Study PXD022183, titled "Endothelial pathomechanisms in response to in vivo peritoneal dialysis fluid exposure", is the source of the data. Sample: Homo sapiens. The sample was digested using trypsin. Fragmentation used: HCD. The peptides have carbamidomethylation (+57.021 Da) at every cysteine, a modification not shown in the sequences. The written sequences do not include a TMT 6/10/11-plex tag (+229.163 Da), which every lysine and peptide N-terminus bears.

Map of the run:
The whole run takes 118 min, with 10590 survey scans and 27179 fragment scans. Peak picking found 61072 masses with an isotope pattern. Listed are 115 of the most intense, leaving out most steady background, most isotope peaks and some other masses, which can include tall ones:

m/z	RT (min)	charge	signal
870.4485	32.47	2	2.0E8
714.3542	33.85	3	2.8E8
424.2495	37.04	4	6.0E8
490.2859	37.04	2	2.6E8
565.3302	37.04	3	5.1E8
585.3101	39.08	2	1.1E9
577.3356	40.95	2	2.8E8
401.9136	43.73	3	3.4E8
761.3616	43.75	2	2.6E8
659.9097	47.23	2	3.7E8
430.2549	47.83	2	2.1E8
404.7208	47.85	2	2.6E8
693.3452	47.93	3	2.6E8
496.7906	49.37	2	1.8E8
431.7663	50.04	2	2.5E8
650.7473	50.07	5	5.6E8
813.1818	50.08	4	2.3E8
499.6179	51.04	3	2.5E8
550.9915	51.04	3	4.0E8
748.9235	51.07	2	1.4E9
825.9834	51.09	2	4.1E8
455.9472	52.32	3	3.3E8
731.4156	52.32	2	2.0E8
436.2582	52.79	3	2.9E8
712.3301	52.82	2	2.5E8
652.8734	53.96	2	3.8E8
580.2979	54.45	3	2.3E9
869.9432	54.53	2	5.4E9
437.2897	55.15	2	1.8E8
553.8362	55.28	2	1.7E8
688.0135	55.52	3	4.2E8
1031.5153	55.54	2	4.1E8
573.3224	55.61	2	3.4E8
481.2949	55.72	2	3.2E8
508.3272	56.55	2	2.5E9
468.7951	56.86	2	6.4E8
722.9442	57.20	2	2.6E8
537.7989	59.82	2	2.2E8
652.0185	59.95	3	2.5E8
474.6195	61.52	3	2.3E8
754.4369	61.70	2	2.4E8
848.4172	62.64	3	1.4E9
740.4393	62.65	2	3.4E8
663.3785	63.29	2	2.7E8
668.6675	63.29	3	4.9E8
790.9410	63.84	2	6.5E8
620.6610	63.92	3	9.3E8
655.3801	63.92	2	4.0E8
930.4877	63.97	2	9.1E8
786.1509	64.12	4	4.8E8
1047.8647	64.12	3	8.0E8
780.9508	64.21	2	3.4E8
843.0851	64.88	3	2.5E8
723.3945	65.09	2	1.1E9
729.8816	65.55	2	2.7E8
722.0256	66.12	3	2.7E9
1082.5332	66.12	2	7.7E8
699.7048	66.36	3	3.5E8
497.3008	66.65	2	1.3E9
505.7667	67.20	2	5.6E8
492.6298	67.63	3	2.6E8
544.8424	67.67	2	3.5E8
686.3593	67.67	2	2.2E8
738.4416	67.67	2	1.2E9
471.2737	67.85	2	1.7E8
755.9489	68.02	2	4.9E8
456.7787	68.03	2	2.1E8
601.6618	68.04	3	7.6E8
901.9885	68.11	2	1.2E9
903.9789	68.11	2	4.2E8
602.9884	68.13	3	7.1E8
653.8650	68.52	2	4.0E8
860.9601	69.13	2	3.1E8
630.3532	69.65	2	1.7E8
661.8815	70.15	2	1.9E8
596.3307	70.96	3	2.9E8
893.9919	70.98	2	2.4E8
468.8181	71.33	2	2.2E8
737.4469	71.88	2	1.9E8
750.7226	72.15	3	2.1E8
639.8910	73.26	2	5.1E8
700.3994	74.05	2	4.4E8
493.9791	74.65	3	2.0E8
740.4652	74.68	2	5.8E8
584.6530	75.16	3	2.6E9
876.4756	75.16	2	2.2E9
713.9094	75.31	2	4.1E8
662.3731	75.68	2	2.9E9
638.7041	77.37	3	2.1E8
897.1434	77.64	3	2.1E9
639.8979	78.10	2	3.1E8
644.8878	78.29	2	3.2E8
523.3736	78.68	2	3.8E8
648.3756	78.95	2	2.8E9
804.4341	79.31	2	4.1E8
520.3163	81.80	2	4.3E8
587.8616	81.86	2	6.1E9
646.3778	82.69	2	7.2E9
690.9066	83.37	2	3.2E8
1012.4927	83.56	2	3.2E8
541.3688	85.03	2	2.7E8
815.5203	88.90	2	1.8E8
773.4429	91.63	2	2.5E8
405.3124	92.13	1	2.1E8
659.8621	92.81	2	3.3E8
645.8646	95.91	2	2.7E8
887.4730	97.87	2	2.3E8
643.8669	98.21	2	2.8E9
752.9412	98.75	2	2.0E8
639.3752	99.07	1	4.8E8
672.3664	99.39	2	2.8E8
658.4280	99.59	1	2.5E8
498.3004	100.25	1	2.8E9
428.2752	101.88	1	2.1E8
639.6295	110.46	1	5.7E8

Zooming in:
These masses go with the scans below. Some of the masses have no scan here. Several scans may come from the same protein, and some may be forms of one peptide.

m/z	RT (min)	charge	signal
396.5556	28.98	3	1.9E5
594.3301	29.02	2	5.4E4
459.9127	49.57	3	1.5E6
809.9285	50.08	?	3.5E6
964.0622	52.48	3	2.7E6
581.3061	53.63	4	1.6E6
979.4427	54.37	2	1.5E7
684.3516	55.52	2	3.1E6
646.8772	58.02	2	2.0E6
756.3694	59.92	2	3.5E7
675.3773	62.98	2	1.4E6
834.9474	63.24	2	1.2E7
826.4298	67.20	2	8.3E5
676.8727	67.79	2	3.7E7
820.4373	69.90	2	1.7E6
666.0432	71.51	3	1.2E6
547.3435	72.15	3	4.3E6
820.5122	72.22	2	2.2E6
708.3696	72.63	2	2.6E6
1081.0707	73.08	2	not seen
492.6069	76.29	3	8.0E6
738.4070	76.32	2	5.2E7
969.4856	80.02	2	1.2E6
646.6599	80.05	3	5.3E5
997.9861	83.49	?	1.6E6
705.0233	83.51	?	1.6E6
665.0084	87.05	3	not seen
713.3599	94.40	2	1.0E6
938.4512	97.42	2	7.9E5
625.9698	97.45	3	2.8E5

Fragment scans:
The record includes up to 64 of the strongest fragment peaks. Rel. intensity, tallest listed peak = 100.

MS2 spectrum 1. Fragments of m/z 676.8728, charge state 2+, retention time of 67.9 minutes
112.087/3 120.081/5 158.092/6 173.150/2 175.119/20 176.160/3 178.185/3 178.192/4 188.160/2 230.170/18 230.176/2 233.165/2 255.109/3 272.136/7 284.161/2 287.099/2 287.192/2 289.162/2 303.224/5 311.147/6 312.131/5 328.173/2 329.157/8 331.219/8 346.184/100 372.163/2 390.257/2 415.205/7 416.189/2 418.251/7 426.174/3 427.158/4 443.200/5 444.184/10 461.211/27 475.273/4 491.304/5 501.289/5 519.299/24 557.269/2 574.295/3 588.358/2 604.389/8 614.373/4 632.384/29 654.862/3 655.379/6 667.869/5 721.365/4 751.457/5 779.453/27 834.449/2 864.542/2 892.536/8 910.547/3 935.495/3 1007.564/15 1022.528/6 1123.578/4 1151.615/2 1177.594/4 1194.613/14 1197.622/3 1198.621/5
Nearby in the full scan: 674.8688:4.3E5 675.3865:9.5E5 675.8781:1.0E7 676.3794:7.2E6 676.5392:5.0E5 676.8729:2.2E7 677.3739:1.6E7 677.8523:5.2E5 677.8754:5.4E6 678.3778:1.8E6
Annotated peaks: 175.119 y1, 289.162 y2, 346.184 y3, 461.211 y4, 574.295 y5, 721.365 y6, 834.449 y7, 935.495 y8, 1022.528 y9, 331.219 b1, 418.251 b2, 519.299 b3, 632.384 b4, 779.453 b5, 892.536 b6, 1007.564 b7, 158.092 y1-NH3, 272.136 y2-NH3, 328.173 y3-H2O, 329.157 y3-NH3, 443.200 y4-H2O, 444.184 y4-NH3, 557.269 y5-NH3, 501.289 b3-H2O, 614.373 b4-H2O, 303.224 a1, 390.257 a2, 491.304 a3, 604.389 a4, 751.457 a5, 864.542 a6, 667.869 precursor-H2O++, 287.099 int. N(+0.98)GN, 112.087 immonium R-NH3, 120.081 immonium F, 230.170 intact tag
Assignment: TSTIFLN(+0.98)GNR - 99%
Protein: Tenascin-X (TNXB, P22105)

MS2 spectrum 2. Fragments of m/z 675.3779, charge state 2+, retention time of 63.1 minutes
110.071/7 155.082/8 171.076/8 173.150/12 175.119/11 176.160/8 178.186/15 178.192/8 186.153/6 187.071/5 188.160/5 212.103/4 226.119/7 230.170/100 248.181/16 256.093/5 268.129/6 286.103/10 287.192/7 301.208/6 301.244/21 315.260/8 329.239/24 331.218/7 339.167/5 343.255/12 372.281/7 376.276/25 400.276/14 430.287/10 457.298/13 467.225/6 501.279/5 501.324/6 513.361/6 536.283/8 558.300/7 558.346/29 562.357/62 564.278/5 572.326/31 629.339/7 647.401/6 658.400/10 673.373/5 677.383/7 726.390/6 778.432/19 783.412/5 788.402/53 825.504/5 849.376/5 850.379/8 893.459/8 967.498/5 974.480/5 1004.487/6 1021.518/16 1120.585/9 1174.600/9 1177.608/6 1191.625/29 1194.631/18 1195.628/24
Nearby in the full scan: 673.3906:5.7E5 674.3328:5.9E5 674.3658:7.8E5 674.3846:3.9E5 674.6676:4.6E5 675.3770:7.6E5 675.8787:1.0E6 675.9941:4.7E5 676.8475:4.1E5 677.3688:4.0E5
Annotated peaks: 376.276 y1, 562.357 y2, 677.383 y3, 778.432 y4, 893.459 y5, 1021.518 y6, 329.239 b1, 457.298 b2, 572.326 b3, 673.373 b4, 788.402 b5, 974.480 b6, 1004.487 y6-NH3, 301.244 a1, 230.170 intact tag
Assignment: VQDTDWK - 99%
Protein: F-box only protein 7 (FBXO7, Q9Y3I1)

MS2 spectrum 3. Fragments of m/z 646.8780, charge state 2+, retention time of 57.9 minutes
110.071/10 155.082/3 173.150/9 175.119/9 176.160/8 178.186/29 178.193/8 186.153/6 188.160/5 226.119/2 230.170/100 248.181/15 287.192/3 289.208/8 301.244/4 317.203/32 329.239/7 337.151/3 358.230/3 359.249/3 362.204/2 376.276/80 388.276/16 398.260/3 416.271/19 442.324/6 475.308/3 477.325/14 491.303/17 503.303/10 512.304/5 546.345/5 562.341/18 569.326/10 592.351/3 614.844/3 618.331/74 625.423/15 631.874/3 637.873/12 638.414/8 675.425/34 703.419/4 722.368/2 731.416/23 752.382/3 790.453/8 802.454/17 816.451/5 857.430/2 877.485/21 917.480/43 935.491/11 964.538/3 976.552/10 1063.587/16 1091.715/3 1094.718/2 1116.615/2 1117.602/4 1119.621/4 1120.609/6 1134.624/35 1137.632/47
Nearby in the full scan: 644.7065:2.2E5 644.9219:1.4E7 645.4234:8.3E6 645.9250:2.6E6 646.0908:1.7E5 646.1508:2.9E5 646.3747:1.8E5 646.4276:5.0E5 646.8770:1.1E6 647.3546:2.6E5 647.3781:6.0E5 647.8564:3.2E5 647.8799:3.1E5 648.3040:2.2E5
Annotated peaks: 376.276 y1, 491.303 y2, 562.341 y3, 675.425 y4, 790.453 y5, 877.485 y6, 976.552 y7, 317.203 b1, 416.271 b2, 503.303 b3, 618.331 b4, 731.416 b5, 802.454 b6, 917.480 b7, 359.249 y1-NH3, 398.260 b2-H2O, 289.208 a1, 388.276 a2, 475.308 a3, 703.419 a5, 637.873 precursor-H2O++, 230.170 intact tag
Assignment: SVSDLADK - 99%
Protein: MICOS complex subunit MIC60 (IMMT, Q16891)

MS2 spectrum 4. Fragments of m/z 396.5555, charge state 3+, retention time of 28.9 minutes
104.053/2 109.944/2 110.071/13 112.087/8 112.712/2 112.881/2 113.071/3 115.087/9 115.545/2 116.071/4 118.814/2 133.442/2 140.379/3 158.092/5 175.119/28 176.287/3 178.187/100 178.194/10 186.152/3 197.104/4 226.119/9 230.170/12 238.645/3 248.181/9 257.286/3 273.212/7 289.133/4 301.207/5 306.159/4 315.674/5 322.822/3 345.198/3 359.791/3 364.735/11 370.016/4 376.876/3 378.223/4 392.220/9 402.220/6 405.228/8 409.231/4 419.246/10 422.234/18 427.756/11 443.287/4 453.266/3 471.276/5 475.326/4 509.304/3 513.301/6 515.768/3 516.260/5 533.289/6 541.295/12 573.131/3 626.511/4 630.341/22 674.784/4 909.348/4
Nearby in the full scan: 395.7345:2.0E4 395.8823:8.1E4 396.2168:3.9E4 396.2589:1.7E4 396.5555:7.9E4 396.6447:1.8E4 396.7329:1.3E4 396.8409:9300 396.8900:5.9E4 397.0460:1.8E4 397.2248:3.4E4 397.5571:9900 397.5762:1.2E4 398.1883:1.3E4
Annotated peaks: 175.119 y1, 306.159 y2, 405.228 y3, 533.289 y4, 630.341 y5, 315.674 y5++, 422.234 y7++, 345.198 b1, 402.220 b2, 392.220 b5++, 158.092 y1-NH3, 289.133 y2-NH3, 516.260 y4-NH3, 541.295 b3-NH3, 104.053 immonium M, 112.087 immonium R-NH3, 230.170 intact tag
Assignment: DGRPQVMR - 99%
Protein: Tenascin-X (TNXB, P22105)

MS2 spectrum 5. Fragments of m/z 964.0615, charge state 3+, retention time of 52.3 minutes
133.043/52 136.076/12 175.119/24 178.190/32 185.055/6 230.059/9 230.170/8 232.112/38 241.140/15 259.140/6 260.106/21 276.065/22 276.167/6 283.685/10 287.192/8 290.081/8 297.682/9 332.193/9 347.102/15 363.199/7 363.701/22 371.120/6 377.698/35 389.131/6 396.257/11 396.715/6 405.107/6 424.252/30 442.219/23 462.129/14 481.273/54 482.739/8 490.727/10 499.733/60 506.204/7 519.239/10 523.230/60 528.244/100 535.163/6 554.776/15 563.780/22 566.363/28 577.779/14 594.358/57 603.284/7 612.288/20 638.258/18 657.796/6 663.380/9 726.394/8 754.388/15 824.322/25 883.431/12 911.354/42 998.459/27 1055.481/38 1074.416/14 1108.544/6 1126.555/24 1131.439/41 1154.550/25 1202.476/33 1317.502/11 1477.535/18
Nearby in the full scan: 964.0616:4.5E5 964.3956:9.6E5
Annotated peaks: 175.119 y1, 276.167 y2, 363.199 y3, 523.230 y4, 638.258 y5, 824.322 y7, 911.354 y8, 1074.416 y9, 1131.439 y10, 1202.476 y11, 1317.502 y12, 1477.535 y13, 287.192 b1, 424.252 b2, 481.273 b3, 241.140 b3++, 594.358 b4, 297.682 b4++, 754.388 b5, 377.698 b5++, 883.431 b6, 442.219 b6++, 998.459 b7, 499.733 b7++, 1055.481 b8, 528.244 b8++, 1154.550 b9, 577.779 b9++, 657.796 b10++, 259.140 y2-NH3, 506.204 y4-NH3, 490.727 b7-H2O++, 519.239 b8-H2O++, 396.257 a2, 566.363 a4, 726.394 a5, 1126.555 a9, 232.112 int. VC-CO, 260.106 int. VC, 276.065 int. CD, 290.081 int. CE, 347.102 int. CDA, 389.131 int. SGED, 405.107 int. CED, 462.129 int. CEDG, 535.163 int. CVCD, 133.043 immonium C(cam), 136.076 immonium Y, 230.170 intact tag
Assignment: GHGLCEDGVCVCDAGYSGEDCSTR - 99%
Protein: Tenascin-X (TNXB, P22105)

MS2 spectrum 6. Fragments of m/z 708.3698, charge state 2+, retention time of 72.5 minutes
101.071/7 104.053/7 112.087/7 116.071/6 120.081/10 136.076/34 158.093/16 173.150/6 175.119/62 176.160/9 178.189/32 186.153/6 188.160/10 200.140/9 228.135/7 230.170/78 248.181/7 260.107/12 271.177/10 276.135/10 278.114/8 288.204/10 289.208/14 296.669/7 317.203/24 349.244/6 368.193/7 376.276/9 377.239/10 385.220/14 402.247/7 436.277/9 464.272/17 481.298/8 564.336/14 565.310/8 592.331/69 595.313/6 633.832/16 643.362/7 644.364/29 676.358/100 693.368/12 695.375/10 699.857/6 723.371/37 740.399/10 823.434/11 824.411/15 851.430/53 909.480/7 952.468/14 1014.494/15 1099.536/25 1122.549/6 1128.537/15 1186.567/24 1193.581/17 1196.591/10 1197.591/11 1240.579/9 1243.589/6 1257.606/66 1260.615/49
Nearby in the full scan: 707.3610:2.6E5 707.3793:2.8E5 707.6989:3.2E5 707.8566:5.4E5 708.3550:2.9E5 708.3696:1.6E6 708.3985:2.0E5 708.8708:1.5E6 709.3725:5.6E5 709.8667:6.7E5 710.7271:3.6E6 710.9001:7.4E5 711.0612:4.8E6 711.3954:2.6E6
Annotated peaks: 175.119 y1, 288.204 y2, 402.247 y3, 565.310 y4, 693.368 y5, 824.411 y6, 952.468 y7, 1099.536 y8, 317.203 b1, 464.272 b2, 592.331 b3, 723.371 b4, 851.430 b5, 1014.494 b6, 1128.537 b7, 158.093 y1-NH3, 271.177 y2-NH3, 385.220 y3-NH3, 289.208 a1, 436.277 a2, 564.336 a3, 695.375 a4, 823.434 a5, 699.857 precursor-NH3++, 200.140 int. NL-CO, 228.135 int. NL, 260.107 int. QM, 276.135 int. FQ, 278.114 int. YN, 101.071 immonium Q, 104.053 immonium M, 112.087 immonium R-NH3, 120.081 immonium F, 136.076 immonium Y, 230.170 intact tag
Assignment: SFQMQYNLR - 99%
Protein: Aspartate--tRNA ligase, mitochondrial (DARS2, Q6PI48)

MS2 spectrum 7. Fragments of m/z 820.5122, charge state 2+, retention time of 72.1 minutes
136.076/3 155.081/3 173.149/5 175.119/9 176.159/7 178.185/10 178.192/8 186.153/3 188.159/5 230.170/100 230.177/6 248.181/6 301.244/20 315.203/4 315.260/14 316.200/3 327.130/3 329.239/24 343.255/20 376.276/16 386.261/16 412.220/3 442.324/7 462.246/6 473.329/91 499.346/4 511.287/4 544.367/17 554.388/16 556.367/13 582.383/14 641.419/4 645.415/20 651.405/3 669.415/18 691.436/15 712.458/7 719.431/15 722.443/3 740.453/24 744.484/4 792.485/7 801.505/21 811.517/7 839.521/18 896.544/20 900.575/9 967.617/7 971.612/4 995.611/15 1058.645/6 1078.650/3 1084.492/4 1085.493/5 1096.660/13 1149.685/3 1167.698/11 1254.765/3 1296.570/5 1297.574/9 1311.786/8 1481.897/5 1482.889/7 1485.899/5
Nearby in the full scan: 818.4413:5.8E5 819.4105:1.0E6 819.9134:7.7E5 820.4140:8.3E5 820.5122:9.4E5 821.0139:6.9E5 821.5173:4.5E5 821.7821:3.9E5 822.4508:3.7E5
Annotated peaks: 376.276 y1, 473.329 y2, 544.367 y3, 645.415 y4, 744.484 y5, 801.505 y6, 900.575 y7, 971.612 y8, 1058.645 y9, 1254.765 y11, 1311.786 y12, 329.239 b1, 386.261 b2, 582.383 b4, 669.415 b5, 740.453 b6, 839.521 b7, 896.544 b8, 995.611 b9, 1096.660 b10, 1167.698 b11, 651.405 b5-H2O, 722.443 b6-H2O, 1078.650 b10-H2O, 1149.685 b11-H2O, 301.244 a1, 554.388 a4, 641.419 a5, 712.458 a6, 967.617 a9, 155.081 int. GP, 511.287 int. PVSAVG, 230.170 intact tag
Assignment: VGPVSAVGVTAPK - 99%
Protein: Tenascin-X (TNXB, P22105)

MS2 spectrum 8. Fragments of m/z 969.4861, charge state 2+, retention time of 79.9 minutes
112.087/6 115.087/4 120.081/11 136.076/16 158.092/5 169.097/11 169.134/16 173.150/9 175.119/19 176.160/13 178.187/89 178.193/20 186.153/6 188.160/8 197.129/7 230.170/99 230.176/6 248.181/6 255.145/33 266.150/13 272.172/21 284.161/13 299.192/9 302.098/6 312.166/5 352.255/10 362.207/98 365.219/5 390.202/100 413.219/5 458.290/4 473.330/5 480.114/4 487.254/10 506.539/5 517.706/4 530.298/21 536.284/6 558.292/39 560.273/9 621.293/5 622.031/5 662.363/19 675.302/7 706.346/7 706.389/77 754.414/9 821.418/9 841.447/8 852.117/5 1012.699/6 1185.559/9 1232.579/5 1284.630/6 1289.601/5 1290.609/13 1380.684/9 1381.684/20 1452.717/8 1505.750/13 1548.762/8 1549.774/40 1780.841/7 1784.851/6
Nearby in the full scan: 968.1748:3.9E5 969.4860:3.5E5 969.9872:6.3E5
Annotated peaks: 175.119 y1, 272.172 y2, 536.284 y4, 706.389 y6, 821.418 y7, 1380.684 y12, 1548.762 y14, 390.202 b1, 487.254 b2, 558.292 b3, 754.414 b5, 841.447 b6, 1232.579 b9, 1289.601 b10, 158.092 y1-NH3, 255.145 y2-NH3, 362.207 a1, 530.298 a3, 169.097 int. PA, 169.134 int. PV-CO, 197.129 int. PV, 266.150 int. PAP, 284.161 int. PVS, 302.098 int. EN(+0.98)G, 365.219 int. PAPV, 560.273 int. PVSFE, 675.302 int. PVSFEN(+0.98), 112.087 immonium R-NH3, 120.081 immonium F, 136.076 immonium Y, 230.170 intact tag
Assignment: CPAPVSFEN(+0.98)GIYTPR - 99%
Protein: Complement C2 (C2, P06681)

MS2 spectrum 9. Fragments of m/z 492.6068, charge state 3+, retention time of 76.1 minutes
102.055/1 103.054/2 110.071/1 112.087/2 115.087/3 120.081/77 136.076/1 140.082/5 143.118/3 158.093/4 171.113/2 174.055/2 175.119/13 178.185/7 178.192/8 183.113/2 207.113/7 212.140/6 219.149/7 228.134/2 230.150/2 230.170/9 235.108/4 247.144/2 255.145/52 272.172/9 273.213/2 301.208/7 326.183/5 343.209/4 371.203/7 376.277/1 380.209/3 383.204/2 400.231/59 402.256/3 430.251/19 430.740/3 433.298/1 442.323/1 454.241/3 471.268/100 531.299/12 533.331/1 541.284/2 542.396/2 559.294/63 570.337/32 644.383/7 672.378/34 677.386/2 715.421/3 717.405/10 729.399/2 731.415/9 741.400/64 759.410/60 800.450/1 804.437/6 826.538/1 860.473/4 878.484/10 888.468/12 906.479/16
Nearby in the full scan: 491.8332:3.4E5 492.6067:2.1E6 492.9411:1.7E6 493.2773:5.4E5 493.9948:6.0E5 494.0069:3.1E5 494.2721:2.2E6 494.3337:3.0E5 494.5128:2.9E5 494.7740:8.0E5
Annotated peaks: 175.119 y1, 272.172 y2, 343.209 y3, 400.231 y4, 471.268 y5, 570.337 y6, 717.405 y7, 804.437 y8, 301.208 b1, 430.251 b2, 559.294 b3, 672.378 b4, 759.410 b5, 906.479 b6, 158.093 y1-NH3, 255.145 y2-NH3, 326.183 y3-NH3, 383.204 y4-NH3, 454.241 y5-NH3, 541.284 b3-H2O, 741.400 b5-H2O, 888.468 b6-H2O, 273.213 a1, 402.256 a2, 531.299 a3, 644.383 a4, 731.415 a5, 878.484 a6, 143.118 int. VA-CO, 171.113 int. VA, 207.113 int. SF-CO, 219.149 int. FV-CO, 228.134 int. VAG, 235.108 int. SF, 247.144 int. FV, 102.055 immonium E, 112.087 immonium R-NH3, 120.081 immonium F, 230.170 intact tag
Assignment: AEELSFVAGAPR - 99%
Protein: Integrin alpha-7 (ITGA7, Q13683)

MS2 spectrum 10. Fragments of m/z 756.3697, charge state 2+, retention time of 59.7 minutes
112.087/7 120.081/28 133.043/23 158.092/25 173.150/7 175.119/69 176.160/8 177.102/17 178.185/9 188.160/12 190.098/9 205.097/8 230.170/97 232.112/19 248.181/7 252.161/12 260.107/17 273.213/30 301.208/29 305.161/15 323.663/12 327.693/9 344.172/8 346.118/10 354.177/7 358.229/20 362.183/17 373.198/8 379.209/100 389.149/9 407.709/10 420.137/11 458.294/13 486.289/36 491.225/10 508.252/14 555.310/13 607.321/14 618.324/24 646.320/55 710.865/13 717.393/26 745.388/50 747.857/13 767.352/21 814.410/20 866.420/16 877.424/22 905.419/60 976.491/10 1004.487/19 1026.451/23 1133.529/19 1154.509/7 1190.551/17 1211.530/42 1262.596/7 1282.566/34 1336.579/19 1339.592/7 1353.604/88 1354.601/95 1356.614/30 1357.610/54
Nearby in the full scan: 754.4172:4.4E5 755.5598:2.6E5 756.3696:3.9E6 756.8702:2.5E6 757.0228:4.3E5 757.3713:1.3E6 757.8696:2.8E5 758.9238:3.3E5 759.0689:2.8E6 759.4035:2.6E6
Annotated peaks: 175.119 y1, 379.209 y3, 508.252 y4, 607.321 y5, 767.352 y6, 866.420 y7, 1026.451 y8, 1154.509 y9, 1211.530 y10, 301.208 b1, 358.229 b2, 486.289 b3, 646.320 b4, 745.388 b5, 905.419 b6, 1004.487 b7, 1133.529 b8, 1190.551 b9, 158.092 y1-NH3, 305.161 y2-NH3, 362.183 y3-NH3, 491.225 y4-NH3, 273.213 a1, 458.294 a3, 618.324 a4, 717.393 a5, 877.424 a6, 976.491 a7, 747.857 precursor-NH3++, 177.102 int. GF-CO, 205.097 int. GF, 232.112 int. CV-CO, 260.107 int. CV, 346.118 int. GQC, 389.149 int. CVE, 420.137 int. CVC, 112.087 immonium R-NH3, 120.081 immonium F, 133.043 immonium C(cam), 230.170 intact tag
Assignment: AGQCVCVEGFR - 99%
Protein: Tenascin-X (TNXB, P22105)

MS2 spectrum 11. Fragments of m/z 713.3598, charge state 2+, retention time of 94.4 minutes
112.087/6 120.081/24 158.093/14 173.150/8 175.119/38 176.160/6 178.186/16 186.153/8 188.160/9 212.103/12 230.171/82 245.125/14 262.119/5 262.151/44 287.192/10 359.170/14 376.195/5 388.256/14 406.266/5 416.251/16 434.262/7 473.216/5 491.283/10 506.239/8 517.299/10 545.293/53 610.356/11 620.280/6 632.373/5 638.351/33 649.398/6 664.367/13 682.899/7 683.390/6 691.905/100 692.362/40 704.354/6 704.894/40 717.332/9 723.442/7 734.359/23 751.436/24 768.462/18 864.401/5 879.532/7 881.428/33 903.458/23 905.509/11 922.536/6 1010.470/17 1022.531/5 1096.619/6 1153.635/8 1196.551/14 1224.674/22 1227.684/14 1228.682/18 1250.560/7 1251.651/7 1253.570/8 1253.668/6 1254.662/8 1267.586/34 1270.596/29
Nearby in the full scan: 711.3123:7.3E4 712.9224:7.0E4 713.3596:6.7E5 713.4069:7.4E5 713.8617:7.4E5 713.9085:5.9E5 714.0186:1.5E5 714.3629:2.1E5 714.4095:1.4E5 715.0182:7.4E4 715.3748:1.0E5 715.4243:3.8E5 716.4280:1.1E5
Annotated peaks: 175.119 y1, 262.151 y2, 376.195 y3, 734.359 y6, 881.428 y7, 1010.470 y8, 416.251 b1, 545.293 b2, 692.362 b3, 903.458 b5, 158.093 y1-NH3, 245.125 y2-NH3, 359.170 y3-NH3, 506.239 y4-NH3, 620.280 y5-NH3, 717.332 y6-NH3, 864.401 y7-NH3, 388.256 a1, 517.299 a2, 664.367 a3, 704.354 precursor-H2O++, 473.216 int. PNFN, 112.087 immonium R-NH3, 120.081 immonium F, 230.171 intact tag
Assignment: WEFPNFNSR - 99%
Protein: FAST kinase domain-containing protein 4 (TBRG4, Q969Z0)

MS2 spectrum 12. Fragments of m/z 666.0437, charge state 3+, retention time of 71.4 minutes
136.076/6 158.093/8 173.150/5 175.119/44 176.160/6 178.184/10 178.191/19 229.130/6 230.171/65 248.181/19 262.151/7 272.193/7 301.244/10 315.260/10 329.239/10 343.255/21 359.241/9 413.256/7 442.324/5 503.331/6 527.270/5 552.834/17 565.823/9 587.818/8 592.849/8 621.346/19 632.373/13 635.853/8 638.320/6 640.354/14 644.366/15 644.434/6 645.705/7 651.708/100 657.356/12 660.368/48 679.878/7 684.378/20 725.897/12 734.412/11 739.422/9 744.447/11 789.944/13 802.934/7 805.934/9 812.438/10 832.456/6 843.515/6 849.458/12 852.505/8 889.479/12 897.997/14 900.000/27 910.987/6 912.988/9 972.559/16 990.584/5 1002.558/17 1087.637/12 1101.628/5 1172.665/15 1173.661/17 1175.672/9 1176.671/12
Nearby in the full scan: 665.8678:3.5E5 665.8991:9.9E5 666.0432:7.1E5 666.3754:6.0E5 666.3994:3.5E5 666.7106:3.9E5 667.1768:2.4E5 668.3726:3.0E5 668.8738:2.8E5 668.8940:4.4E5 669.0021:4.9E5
Annotated peaks: 175.119 y1, 990.584 y10, 1087.637 y11, 592.849 y12++, 343.255 b1, 684.378 b4, 812.438 b5, 158.093 y1-NH3, 229.130 y2-NH3, 315.260 a1, 660.368 precursor-NH3+++, 230.171 intact tag
Assignment: LPEDQPPGPAALHVVAR - 90%
Protein: Protocadherin-16 (DCHS1, Q96JQ0)
Looks chimeric with: VLNSTVELAR (2+, m/z 665.90): 359.241 y3, 442.324 b2, 744.447 b5, 843.515 b6, 889.479 y8, 972.559 b7, 1002.558 y9

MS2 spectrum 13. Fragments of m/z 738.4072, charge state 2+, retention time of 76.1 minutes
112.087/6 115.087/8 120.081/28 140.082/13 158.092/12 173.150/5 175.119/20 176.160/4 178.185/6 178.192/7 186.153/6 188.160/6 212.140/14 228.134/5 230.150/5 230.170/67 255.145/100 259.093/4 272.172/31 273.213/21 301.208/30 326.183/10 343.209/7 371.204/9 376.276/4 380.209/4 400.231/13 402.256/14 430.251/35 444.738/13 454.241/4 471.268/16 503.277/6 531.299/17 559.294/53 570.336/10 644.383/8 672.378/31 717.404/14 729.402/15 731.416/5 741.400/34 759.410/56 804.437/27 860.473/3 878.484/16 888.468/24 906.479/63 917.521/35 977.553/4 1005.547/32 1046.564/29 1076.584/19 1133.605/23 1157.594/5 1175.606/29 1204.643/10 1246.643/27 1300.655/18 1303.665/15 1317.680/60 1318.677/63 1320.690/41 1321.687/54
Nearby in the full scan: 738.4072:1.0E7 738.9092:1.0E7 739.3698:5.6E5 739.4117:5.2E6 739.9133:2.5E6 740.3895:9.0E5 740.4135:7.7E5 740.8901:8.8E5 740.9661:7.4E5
The same neutral mass as scan 9, in a different charge state and at about the same time. Recurring here: scan 9's y1, y2, y3, y4, y5, y6, y7 and y8.
Annotated peaks: 175.119 y1, 272.172 y2, 343.209 y3, 400.231 y4, 471.268 y5, 570.336 y6, 717.404 y7, 804.437 y8, 917.521 y9, 1046.564 y10, 1175.606 y11, 301.208 b1, 430.251 b2, 559.294 b3, 672.378 b4, 759.410 b5, 906.479 b6, 1005.547 b7, 1076.584 b8, 1133.605 b9, 1204.643 b10, 158.092 y1-NH3, 255.145 y2-NH3, 326.183 y3-NH3, 454.241 y5-NH3, 1157.594 y11-H2O, 741.400 b5-H2O, 888.468 b6-H2O, 273.213 a1, 402.256 a2, 531.299 a3, 644.383 a4, 731.416 a5, 878.484 a6, 977.553 a7, 729.402 precursor-H2O++, 228.134 int. VAG, 259.093 int. EE, 112.087 immonium R-NH3, 120.081 immonium F, 230.170 intact tag
Assignment: AEELSFVAGAPR - 99%
Protein: Integrin alpha-7 (ITGA7, Q13683)

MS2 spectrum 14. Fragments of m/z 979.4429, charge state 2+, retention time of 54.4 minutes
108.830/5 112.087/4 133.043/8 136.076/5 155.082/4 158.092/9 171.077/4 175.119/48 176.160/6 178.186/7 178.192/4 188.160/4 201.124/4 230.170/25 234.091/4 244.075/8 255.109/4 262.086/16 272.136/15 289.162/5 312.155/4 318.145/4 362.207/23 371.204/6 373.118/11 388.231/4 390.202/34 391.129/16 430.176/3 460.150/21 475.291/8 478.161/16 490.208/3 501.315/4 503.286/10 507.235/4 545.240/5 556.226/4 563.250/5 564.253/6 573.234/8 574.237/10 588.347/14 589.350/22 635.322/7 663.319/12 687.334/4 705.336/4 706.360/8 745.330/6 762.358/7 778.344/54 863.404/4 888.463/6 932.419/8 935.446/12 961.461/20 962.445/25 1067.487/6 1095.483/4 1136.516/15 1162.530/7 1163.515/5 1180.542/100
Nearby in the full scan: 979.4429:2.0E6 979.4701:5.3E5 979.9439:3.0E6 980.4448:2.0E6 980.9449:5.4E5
Annotated peaks: 175.119 y1, 507.235 y4, 705.336 y6, 762.358 y7, 863.404 y8, 1180.542 y11, 390.202 b1, 503.286 b2, 663.319 b3, 778.344 b4, 932.419 b6, 1095.483 b7, 158.092 y1-NH3, 490.208 y4-NH3, 745.330 y7-NH3, 1162.530 y11-H2O, 1163.515 y11-NH3, 362.207 a1, 475.291 a2, 635.322 a3, 1067.487 a7, 155.082 int. PG, 234.091 int. TC-CO, 244.075 int. TC-H2O, 262.086 int. TC, 318.145 int. PGY, 373.118 int. CDP, 430.176 int. PTCA, 112.087 immonium R-NH3, 133.043 immonium C(cam), 136.076 immonium Y, 230.170 intact tag
Assignment: CLCDPGYTGPTCATR - 99%
Protein: Tenascin-X (TNXB, P22105)

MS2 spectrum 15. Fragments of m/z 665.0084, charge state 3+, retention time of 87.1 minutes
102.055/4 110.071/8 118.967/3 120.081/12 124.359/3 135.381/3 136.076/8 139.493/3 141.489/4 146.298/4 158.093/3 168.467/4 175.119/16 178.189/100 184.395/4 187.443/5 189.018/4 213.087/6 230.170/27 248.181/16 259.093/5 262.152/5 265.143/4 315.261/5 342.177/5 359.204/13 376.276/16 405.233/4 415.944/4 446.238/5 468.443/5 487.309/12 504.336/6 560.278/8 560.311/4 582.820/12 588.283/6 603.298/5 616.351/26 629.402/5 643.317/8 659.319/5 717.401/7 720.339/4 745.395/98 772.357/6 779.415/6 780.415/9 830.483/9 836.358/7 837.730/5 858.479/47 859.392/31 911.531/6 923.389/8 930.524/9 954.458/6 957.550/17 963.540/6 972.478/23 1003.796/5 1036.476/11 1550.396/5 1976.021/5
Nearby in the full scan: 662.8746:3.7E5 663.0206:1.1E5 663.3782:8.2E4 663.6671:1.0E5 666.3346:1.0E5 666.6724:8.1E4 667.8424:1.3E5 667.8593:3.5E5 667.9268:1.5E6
Annotated peaks: 175.119 y1, 262.152 y2, 359.204 y3, 446.238 y4, 560.278 y5, 836.358 y7, 923.389 y8, 1036.476 y9, 487.309 b3, 616.351 b4, 745.395 b5, 858.479 b6, 957.550 b7, 158.093 y1-NH3, 342.177 y3-NH3, 643.317 y6-CH4SO, 772.357 y7-CH4SO, 859.392 y8-CH4SO, 972.478 y9-CH4SO, 717.401 a5, 830.483 a6, 102.055 immonium E, 230.170 intact tag
Assignment: SGLEELVLSEM(+15.99)NSPSR - 99%
Protein: GRIP1-associated protein 1 (GRIPAP1, Q4V328)

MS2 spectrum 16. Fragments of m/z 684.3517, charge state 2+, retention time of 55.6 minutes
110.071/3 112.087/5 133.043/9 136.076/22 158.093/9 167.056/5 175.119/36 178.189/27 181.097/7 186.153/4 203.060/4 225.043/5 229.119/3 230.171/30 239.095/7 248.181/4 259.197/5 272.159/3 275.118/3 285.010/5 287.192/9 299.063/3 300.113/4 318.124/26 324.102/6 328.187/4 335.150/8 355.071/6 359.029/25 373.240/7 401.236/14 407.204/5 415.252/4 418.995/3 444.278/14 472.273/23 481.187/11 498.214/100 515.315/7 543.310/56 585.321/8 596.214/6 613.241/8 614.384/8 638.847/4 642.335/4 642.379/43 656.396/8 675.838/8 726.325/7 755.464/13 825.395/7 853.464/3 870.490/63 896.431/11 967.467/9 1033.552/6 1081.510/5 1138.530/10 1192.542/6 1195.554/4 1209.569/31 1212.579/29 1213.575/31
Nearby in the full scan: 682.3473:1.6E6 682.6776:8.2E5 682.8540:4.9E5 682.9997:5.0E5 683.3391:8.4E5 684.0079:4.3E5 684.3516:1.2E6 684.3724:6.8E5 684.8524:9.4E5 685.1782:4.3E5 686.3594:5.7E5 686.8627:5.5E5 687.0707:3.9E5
Annotated peaks: 175.119 y1, 335.150 y2, 498.214 y3, 613.241 y4, 726.325 y5, 825.395 y6, 896.431 y7, 967.467 y8, 1081.510 y9, 287.192 b1, 401.236 b2, 472.273 b3, 543.310 b4, 642.379 b5, 755.464 b6, 870.490 b7, 1033.552 b8, 158.093 y1-NH3, 318.124 y2-NH3, 481.187 y3-NH3, 596.214 y4-NH3, 853.464 b7-NH3, 259.197 a1, 373.240 a2, 444.278 a3, 515.315 a4, 614.384 a5, 675.838 precursor-NH3++, 229.119 int. LD, 324.102 int. YC, 328.187 int. VLD, 112.087 immonium R-NH3, 133.043 immonium C(cam), 136.076 immonium Y, 230.171 intact tag
Assignment: GNAAVLDYCR - 99%
Protein: ER membrane protein complex subunit 6 (EMC6, Q9BV81)

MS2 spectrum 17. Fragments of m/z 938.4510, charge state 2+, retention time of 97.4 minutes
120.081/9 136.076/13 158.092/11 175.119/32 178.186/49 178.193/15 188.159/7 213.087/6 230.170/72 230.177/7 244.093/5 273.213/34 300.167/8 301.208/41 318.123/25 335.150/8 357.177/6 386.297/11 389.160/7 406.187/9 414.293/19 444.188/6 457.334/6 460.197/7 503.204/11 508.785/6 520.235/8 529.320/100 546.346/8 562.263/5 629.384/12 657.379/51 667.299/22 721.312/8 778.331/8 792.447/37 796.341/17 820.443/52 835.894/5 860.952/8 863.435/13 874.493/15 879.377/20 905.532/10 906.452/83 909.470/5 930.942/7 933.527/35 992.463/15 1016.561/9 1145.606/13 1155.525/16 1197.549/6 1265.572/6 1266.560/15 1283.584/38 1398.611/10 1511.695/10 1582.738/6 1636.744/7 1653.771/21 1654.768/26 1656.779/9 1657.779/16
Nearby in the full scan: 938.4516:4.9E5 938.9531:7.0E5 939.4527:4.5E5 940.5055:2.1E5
Annotated peaks: 175.119 y1, 335.150 y2, 406.187 y3, 520.235 y4, 667.299 y5, 796.341 y6, 301.208 b1, 414.293 b2, 529.320 b3, 657.379 b4, 820.443 b5, 933.527 b6, 158.092 y1-NH3, 318.123 y2-NH3, 389.160 y3-NH3, 503.204 y4-NH3, 778.331 y6-H2O, 879.377 y7-CH4SO, 992.463 y8-CH4SO, 1155.525 y9-CH4SO, 1283.584 y10-CH4SO, 1398.611 y11-CH4SO, 1511.695 y12-CH4SO, 1016.561 b7-CH4SO, 1145.606 b8-CH4SO, 273.213 a1, 386.297 a2, 629.384 a4, 792.447 a5, 905.532 a6, 906.452 precursor-CH4SO++, 244.093 int. DQ, 357.177 int. LDQ, 120.081 immonium F, 136.076 immonium Y, 230.170 intact tag
Assignment: ALDQYLM(+15.99)EFNACR - 99%
Protein: Complement component C8 alpha chain (C8A, P07357)

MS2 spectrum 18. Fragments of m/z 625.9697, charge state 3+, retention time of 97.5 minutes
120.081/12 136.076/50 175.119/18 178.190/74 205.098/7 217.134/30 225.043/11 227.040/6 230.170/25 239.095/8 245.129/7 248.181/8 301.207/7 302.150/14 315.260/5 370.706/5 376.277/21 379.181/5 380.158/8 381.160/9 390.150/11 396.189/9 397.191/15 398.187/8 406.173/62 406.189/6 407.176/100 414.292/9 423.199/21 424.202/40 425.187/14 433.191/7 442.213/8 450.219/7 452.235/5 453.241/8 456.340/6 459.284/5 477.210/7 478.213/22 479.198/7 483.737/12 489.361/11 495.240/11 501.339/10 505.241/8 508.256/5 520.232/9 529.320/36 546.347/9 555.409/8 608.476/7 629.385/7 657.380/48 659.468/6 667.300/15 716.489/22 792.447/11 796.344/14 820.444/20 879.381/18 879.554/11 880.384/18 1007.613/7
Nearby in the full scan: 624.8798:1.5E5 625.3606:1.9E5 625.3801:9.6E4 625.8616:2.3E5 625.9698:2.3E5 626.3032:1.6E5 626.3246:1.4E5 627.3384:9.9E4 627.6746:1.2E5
Same neutral mass as scan 17, in a different charge state and at about the same time. Shared peaks include that scan's b3, b4, b5, y1, y3, y4, y5 and y6.
Annotated peaks: 175.119 y1, 406.189 y3, 520.232 y4, 667.300 y5, 796.344 y6, 301.207 b1, 414.292 b2, 529.320 b3, 657.380 b4, 820.444 b5, 879.381 y7-CH4SO, 629.385 a4, 792.447 a5, 120.081 immonium F, 136.076 immonium Y, 230.170 intact tag, 880.384 y7-CH4SO M+1
Assignment: ALDQYLM(+15.99)EFNACR - 99%
Protein: Complement component C8 alpha chain (C8A, P07357)

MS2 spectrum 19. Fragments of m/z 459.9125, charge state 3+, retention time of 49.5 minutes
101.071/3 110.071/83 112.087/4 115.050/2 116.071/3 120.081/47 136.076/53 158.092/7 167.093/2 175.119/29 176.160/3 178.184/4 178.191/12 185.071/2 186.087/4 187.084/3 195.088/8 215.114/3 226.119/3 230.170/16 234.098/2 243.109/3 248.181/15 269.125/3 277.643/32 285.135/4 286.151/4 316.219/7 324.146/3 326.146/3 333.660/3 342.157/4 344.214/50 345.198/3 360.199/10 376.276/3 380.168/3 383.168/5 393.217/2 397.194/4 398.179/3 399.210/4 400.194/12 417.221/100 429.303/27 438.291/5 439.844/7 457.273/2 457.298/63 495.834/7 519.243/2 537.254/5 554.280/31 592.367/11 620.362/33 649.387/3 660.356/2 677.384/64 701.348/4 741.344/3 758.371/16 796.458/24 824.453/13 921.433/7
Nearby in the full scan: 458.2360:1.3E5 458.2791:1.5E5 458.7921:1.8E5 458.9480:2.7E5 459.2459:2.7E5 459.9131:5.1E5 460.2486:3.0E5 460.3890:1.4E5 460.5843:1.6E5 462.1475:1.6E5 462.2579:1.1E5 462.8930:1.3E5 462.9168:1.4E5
Annotated peaks: 175.119 y1, 360.199 y3, 417.221 y4, 554.280 y5, 277.643 y5++, 701.348 y6, 758.371 y7, 921.433 y8, 344.214 b1, 457.298 b2, 620.362 b3, 677.384 b4, 824.453 b5, 158.092 y1-NH3, 286.151 y2-NH3, 399.210 y4-H2O, 400.194 y4-NH3, 537.254 y5-NH3, 741.344 y7-NH3, 660.356 b4-NH3, 316.219 a1, 429.303 a2, 592.367 a3, 649.387 a4, 796.458 a5, 115.050 int. GG, 167.093 int. HG-CO, 186.087 int. GQ, 195.088 int. HG, 243.109 int. GGQ, 285.135 int. FH, 342.157 int. GFH, 380.168 int. HGGQ, 101.071 immonium Q, 110.071 immonium H, 112.087 immonium R-NH3, 120.081 immonium F, 136.076 immonium Y, 230.170 intact tag
Assignment: NLYGFHGGQR - 99%
Protein: Tenascin-X (TNXB, P22105)

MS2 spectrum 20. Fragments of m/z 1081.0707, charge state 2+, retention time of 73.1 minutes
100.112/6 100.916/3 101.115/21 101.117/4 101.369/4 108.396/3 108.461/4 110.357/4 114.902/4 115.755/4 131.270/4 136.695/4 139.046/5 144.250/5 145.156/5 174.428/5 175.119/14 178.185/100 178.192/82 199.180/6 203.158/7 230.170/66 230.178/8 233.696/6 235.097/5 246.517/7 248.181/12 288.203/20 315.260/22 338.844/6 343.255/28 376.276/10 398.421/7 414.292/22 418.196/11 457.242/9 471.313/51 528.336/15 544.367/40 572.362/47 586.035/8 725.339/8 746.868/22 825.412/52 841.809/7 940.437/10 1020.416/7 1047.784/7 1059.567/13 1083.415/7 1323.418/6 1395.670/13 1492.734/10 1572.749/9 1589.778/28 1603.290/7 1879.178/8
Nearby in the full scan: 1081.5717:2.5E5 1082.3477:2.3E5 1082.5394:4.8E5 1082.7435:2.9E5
Annotated peaks: 175.119 y1, 288.203 y2, 825.412 y7, 940.437 y8, 1395.670 y13, 1492.734 y14, 746.868 y14++, 1589.778 y15, 343.255 b1, 414.292 b2, 471.313 b3, 572.362 b4, 457.242 y4-NH3, 1572.749 y15-NH3, 315.260 a1, 544.367 a4, 230.170 intact tag
Assignment: LAGTPPPGTTVDSYTGEIR - 99%
Protein: Protocadherin-16 (DCHS1, Q96JQ0)

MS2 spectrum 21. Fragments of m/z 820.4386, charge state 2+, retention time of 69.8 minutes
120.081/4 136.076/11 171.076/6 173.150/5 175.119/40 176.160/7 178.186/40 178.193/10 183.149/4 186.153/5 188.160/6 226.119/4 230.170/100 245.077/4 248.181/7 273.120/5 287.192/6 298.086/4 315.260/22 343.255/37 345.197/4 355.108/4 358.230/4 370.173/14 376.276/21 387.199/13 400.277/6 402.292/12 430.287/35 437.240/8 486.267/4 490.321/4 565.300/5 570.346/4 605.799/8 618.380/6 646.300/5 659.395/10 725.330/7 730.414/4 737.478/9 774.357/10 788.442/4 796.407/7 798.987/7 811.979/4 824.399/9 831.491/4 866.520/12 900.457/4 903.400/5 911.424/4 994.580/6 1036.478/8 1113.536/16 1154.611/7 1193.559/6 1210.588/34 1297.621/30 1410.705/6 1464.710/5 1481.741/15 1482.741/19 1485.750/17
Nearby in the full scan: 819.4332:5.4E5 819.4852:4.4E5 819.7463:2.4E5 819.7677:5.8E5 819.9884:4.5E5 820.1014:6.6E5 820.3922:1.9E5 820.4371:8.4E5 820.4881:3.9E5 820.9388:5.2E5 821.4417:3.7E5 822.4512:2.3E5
Annotated peaks: 175.119 y1, 387.199 y3, 486.267 y4, 646.300 y5, 774.357 y6, 903.400 y7, 1113.536 y9, 1210.588 y10, 605.799 y10++, 1297.621 y11, 343.255 b1, 430.287 b2, 737.478 b5, 866.520 b6, 994.580 b7, 1154.611 b8, 273.120 y2-NH3, 370.173 y3-NH3, 1193.559 y10-NH3, 315.260 a1, 402.292 a2, 437.240 int. PPLE, 565.300 int. PPLEQ, 725.330 int. PPLEQC, 230.170 intact tag
Assignment: LSPPLEQCVPDR - 99%
Protein: Prothrombin (F2, P00734)

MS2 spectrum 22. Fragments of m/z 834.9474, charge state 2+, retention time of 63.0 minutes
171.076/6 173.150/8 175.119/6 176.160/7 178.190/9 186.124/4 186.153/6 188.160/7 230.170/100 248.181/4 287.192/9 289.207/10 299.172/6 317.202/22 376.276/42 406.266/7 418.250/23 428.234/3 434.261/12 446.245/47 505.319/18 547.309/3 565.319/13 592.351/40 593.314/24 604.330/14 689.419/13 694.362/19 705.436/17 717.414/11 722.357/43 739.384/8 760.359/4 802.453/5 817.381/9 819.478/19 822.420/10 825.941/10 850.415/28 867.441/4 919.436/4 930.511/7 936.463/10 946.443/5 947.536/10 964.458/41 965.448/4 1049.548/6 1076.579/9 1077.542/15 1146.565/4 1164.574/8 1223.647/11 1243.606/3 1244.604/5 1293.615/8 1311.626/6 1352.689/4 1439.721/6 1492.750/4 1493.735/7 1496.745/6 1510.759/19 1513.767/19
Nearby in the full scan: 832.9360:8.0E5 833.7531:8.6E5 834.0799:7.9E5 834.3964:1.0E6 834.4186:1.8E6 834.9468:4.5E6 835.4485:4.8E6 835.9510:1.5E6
Annotated peaks: 376.276 y1, 505.319 y2, 592.351 y3, 705.436 y4, 819.478 y5, 947.536 y6, 1076.579 y7, 1223.647 y8, 1352.689 y9, 317.202 b1, 446.245 b2, 593.314 b3, 722.357 b4, 850.415 b5, 964.458 b6, 1077.542 b7, 1164.574 b8, 1293.615 b9, 802.453 y5-NH3, 930.511 y6-NH3, 428.234 b2-H2O, 946.443 b6-H2O, 1146.565 b8-H2O, 289.207 a1, 418.250 a2, 565.319 a3, 694.362 a4, 822.420 a5, 936.463 a6, 1049.548 a7, 825.941 precursor-H2O++, 230.170 intact tag
Assignment: SEFEQNLSEK - 99%
Protein: MICOS complex subunit MIC60 (IMMT, Q16891)

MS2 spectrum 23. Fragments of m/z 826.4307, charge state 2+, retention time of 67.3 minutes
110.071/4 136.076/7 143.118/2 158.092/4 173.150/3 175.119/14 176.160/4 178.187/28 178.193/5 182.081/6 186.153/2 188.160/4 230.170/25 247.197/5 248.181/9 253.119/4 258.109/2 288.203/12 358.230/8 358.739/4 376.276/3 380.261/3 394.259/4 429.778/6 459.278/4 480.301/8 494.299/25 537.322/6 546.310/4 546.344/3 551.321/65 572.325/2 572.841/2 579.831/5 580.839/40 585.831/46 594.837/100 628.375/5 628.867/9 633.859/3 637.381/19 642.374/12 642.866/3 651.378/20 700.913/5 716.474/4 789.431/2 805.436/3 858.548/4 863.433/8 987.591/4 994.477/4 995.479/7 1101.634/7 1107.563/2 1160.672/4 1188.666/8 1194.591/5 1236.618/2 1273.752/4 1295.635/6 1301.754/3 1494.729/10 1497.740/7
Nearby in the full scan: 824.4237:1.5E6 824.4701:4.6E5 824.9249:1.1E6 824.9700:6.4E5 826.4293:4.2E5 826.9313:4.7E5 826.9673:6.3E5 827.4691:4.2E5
Annotated peaks: 175.119 y1, 288.203 y2, 789.431 y6, 358.230 b1, 459.278 b2, 546.310 b3, 863.433 b6, 994.477 b7, 1107.563 b8, 158.092 y1-NH3, 230.170 intact tag
Assignment: QTSSTEMLQEIR - 90%
Protein: Ras and Rab interactor 3 (RIN3, Q8TB24)

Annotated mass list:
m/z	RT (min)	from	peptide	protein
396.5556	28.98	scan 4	DGRPQVMR	TNXB
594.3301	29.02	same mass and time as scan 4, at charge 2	DGRPQVMR	TNXB
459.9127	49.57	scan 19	NLYGFHGGQR	TNXB
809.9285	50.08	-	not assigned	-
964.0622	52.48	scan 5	GHGLCEDGVCVCDAGYSGEDCSTR	TNXB
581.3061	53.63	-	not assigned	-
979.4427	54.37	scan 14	CLCDPGYTGPTCATR	TNXB
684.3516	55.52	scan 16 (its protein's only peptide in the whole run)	GNAAVLDYCR	EMC6 (rests on one peptide)
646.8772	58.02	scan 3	SVSDLADK	IMMT
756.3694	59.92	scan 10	AGQCVCVEGFR	TNXB
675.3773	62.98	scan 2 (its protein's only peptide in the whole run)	VQDTDWK	FBXO7 (rests on one peptide)
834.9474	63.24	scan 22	SEFEQNLSEK	IMMT
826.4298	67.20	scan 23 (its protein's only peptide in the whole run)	QTSSTEMLQEIR	RIN3 (rests on one peptide)
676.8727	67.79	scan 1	TSTIFLN(+0.98)GNR	TNXB
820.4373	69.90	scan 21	LSPPLEQCVPDR	F2
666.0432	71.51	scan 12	LPEDQPPGPAALHVVAR	DCHS1
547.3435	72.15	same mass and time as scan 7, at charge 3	VGPVSAVGVTAPK	TNXB
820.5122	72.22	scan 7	VGPVSAVGVTAPK	TNXB
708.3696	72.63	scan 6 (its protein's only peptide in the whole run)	SFQMQYNLR	DARS2 (rests on one peptide)
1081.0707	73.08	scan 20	LAGTPPPGTTVDSYTGEIR	DCHS1
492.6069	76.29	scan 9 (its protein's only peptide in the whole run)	AEELSFVAGAPR	ITGA7 (rests on one peptide)
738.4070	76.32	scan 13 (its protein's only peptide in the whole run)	AEELSFVAGAPR	ITGA7 (rests on one peptide)
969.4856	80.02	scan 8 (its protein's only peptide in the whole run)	CPAPVSFEN(+0.98)GIYTPR	C2 (rests on one peptide)
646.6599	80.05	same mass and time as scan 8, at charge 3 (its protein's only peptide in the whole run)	CPAPVSFEN(+0.98)GIYTPR	C2 (rests on one peptide)
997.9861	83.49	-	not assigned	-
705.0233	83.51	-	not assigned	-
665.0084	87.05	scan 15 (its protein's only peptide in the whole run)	SGLEELVLSEM(+15.99)NSPSR	GRIPAP1 (rests on one peptide)
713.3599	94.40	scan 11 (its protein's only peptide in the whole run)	WEFPNFNSR	TBRG4 (rests on one peptide)
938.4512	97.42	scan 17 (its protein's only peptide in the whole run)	ALDQYLM(+15.99)EFNACR	C8A (rests on one peptide)
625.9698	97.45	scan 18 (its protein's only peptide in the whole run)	ALDQYLM(+15.99)EFNACR	C8A (rests on one peptide)

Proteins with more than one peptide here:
- Scans 1, 4, 5, 7, 10, 14 and 19: 7 peptides of Tenascin-X (TNXB, P22105). These scans cover residues 534-557, 636-650, 700-710, 2054-2063, 2774-2781, 3029-3041 and 4043-4052 of its 4244 residues.
- Scans 3 and 22: 2 peptides of MICOS complex subunit MIC60 (IMMT, Q16891). These scans cover residues 388-395 and 507-516 of its 758 residues.
- Scans 12 and 20: 2 peptides of Protocadherin-16 (DCHS1, Q96JQ0). These scans cover residues 1554-1570 and 2003-2021 of its 3298 residues.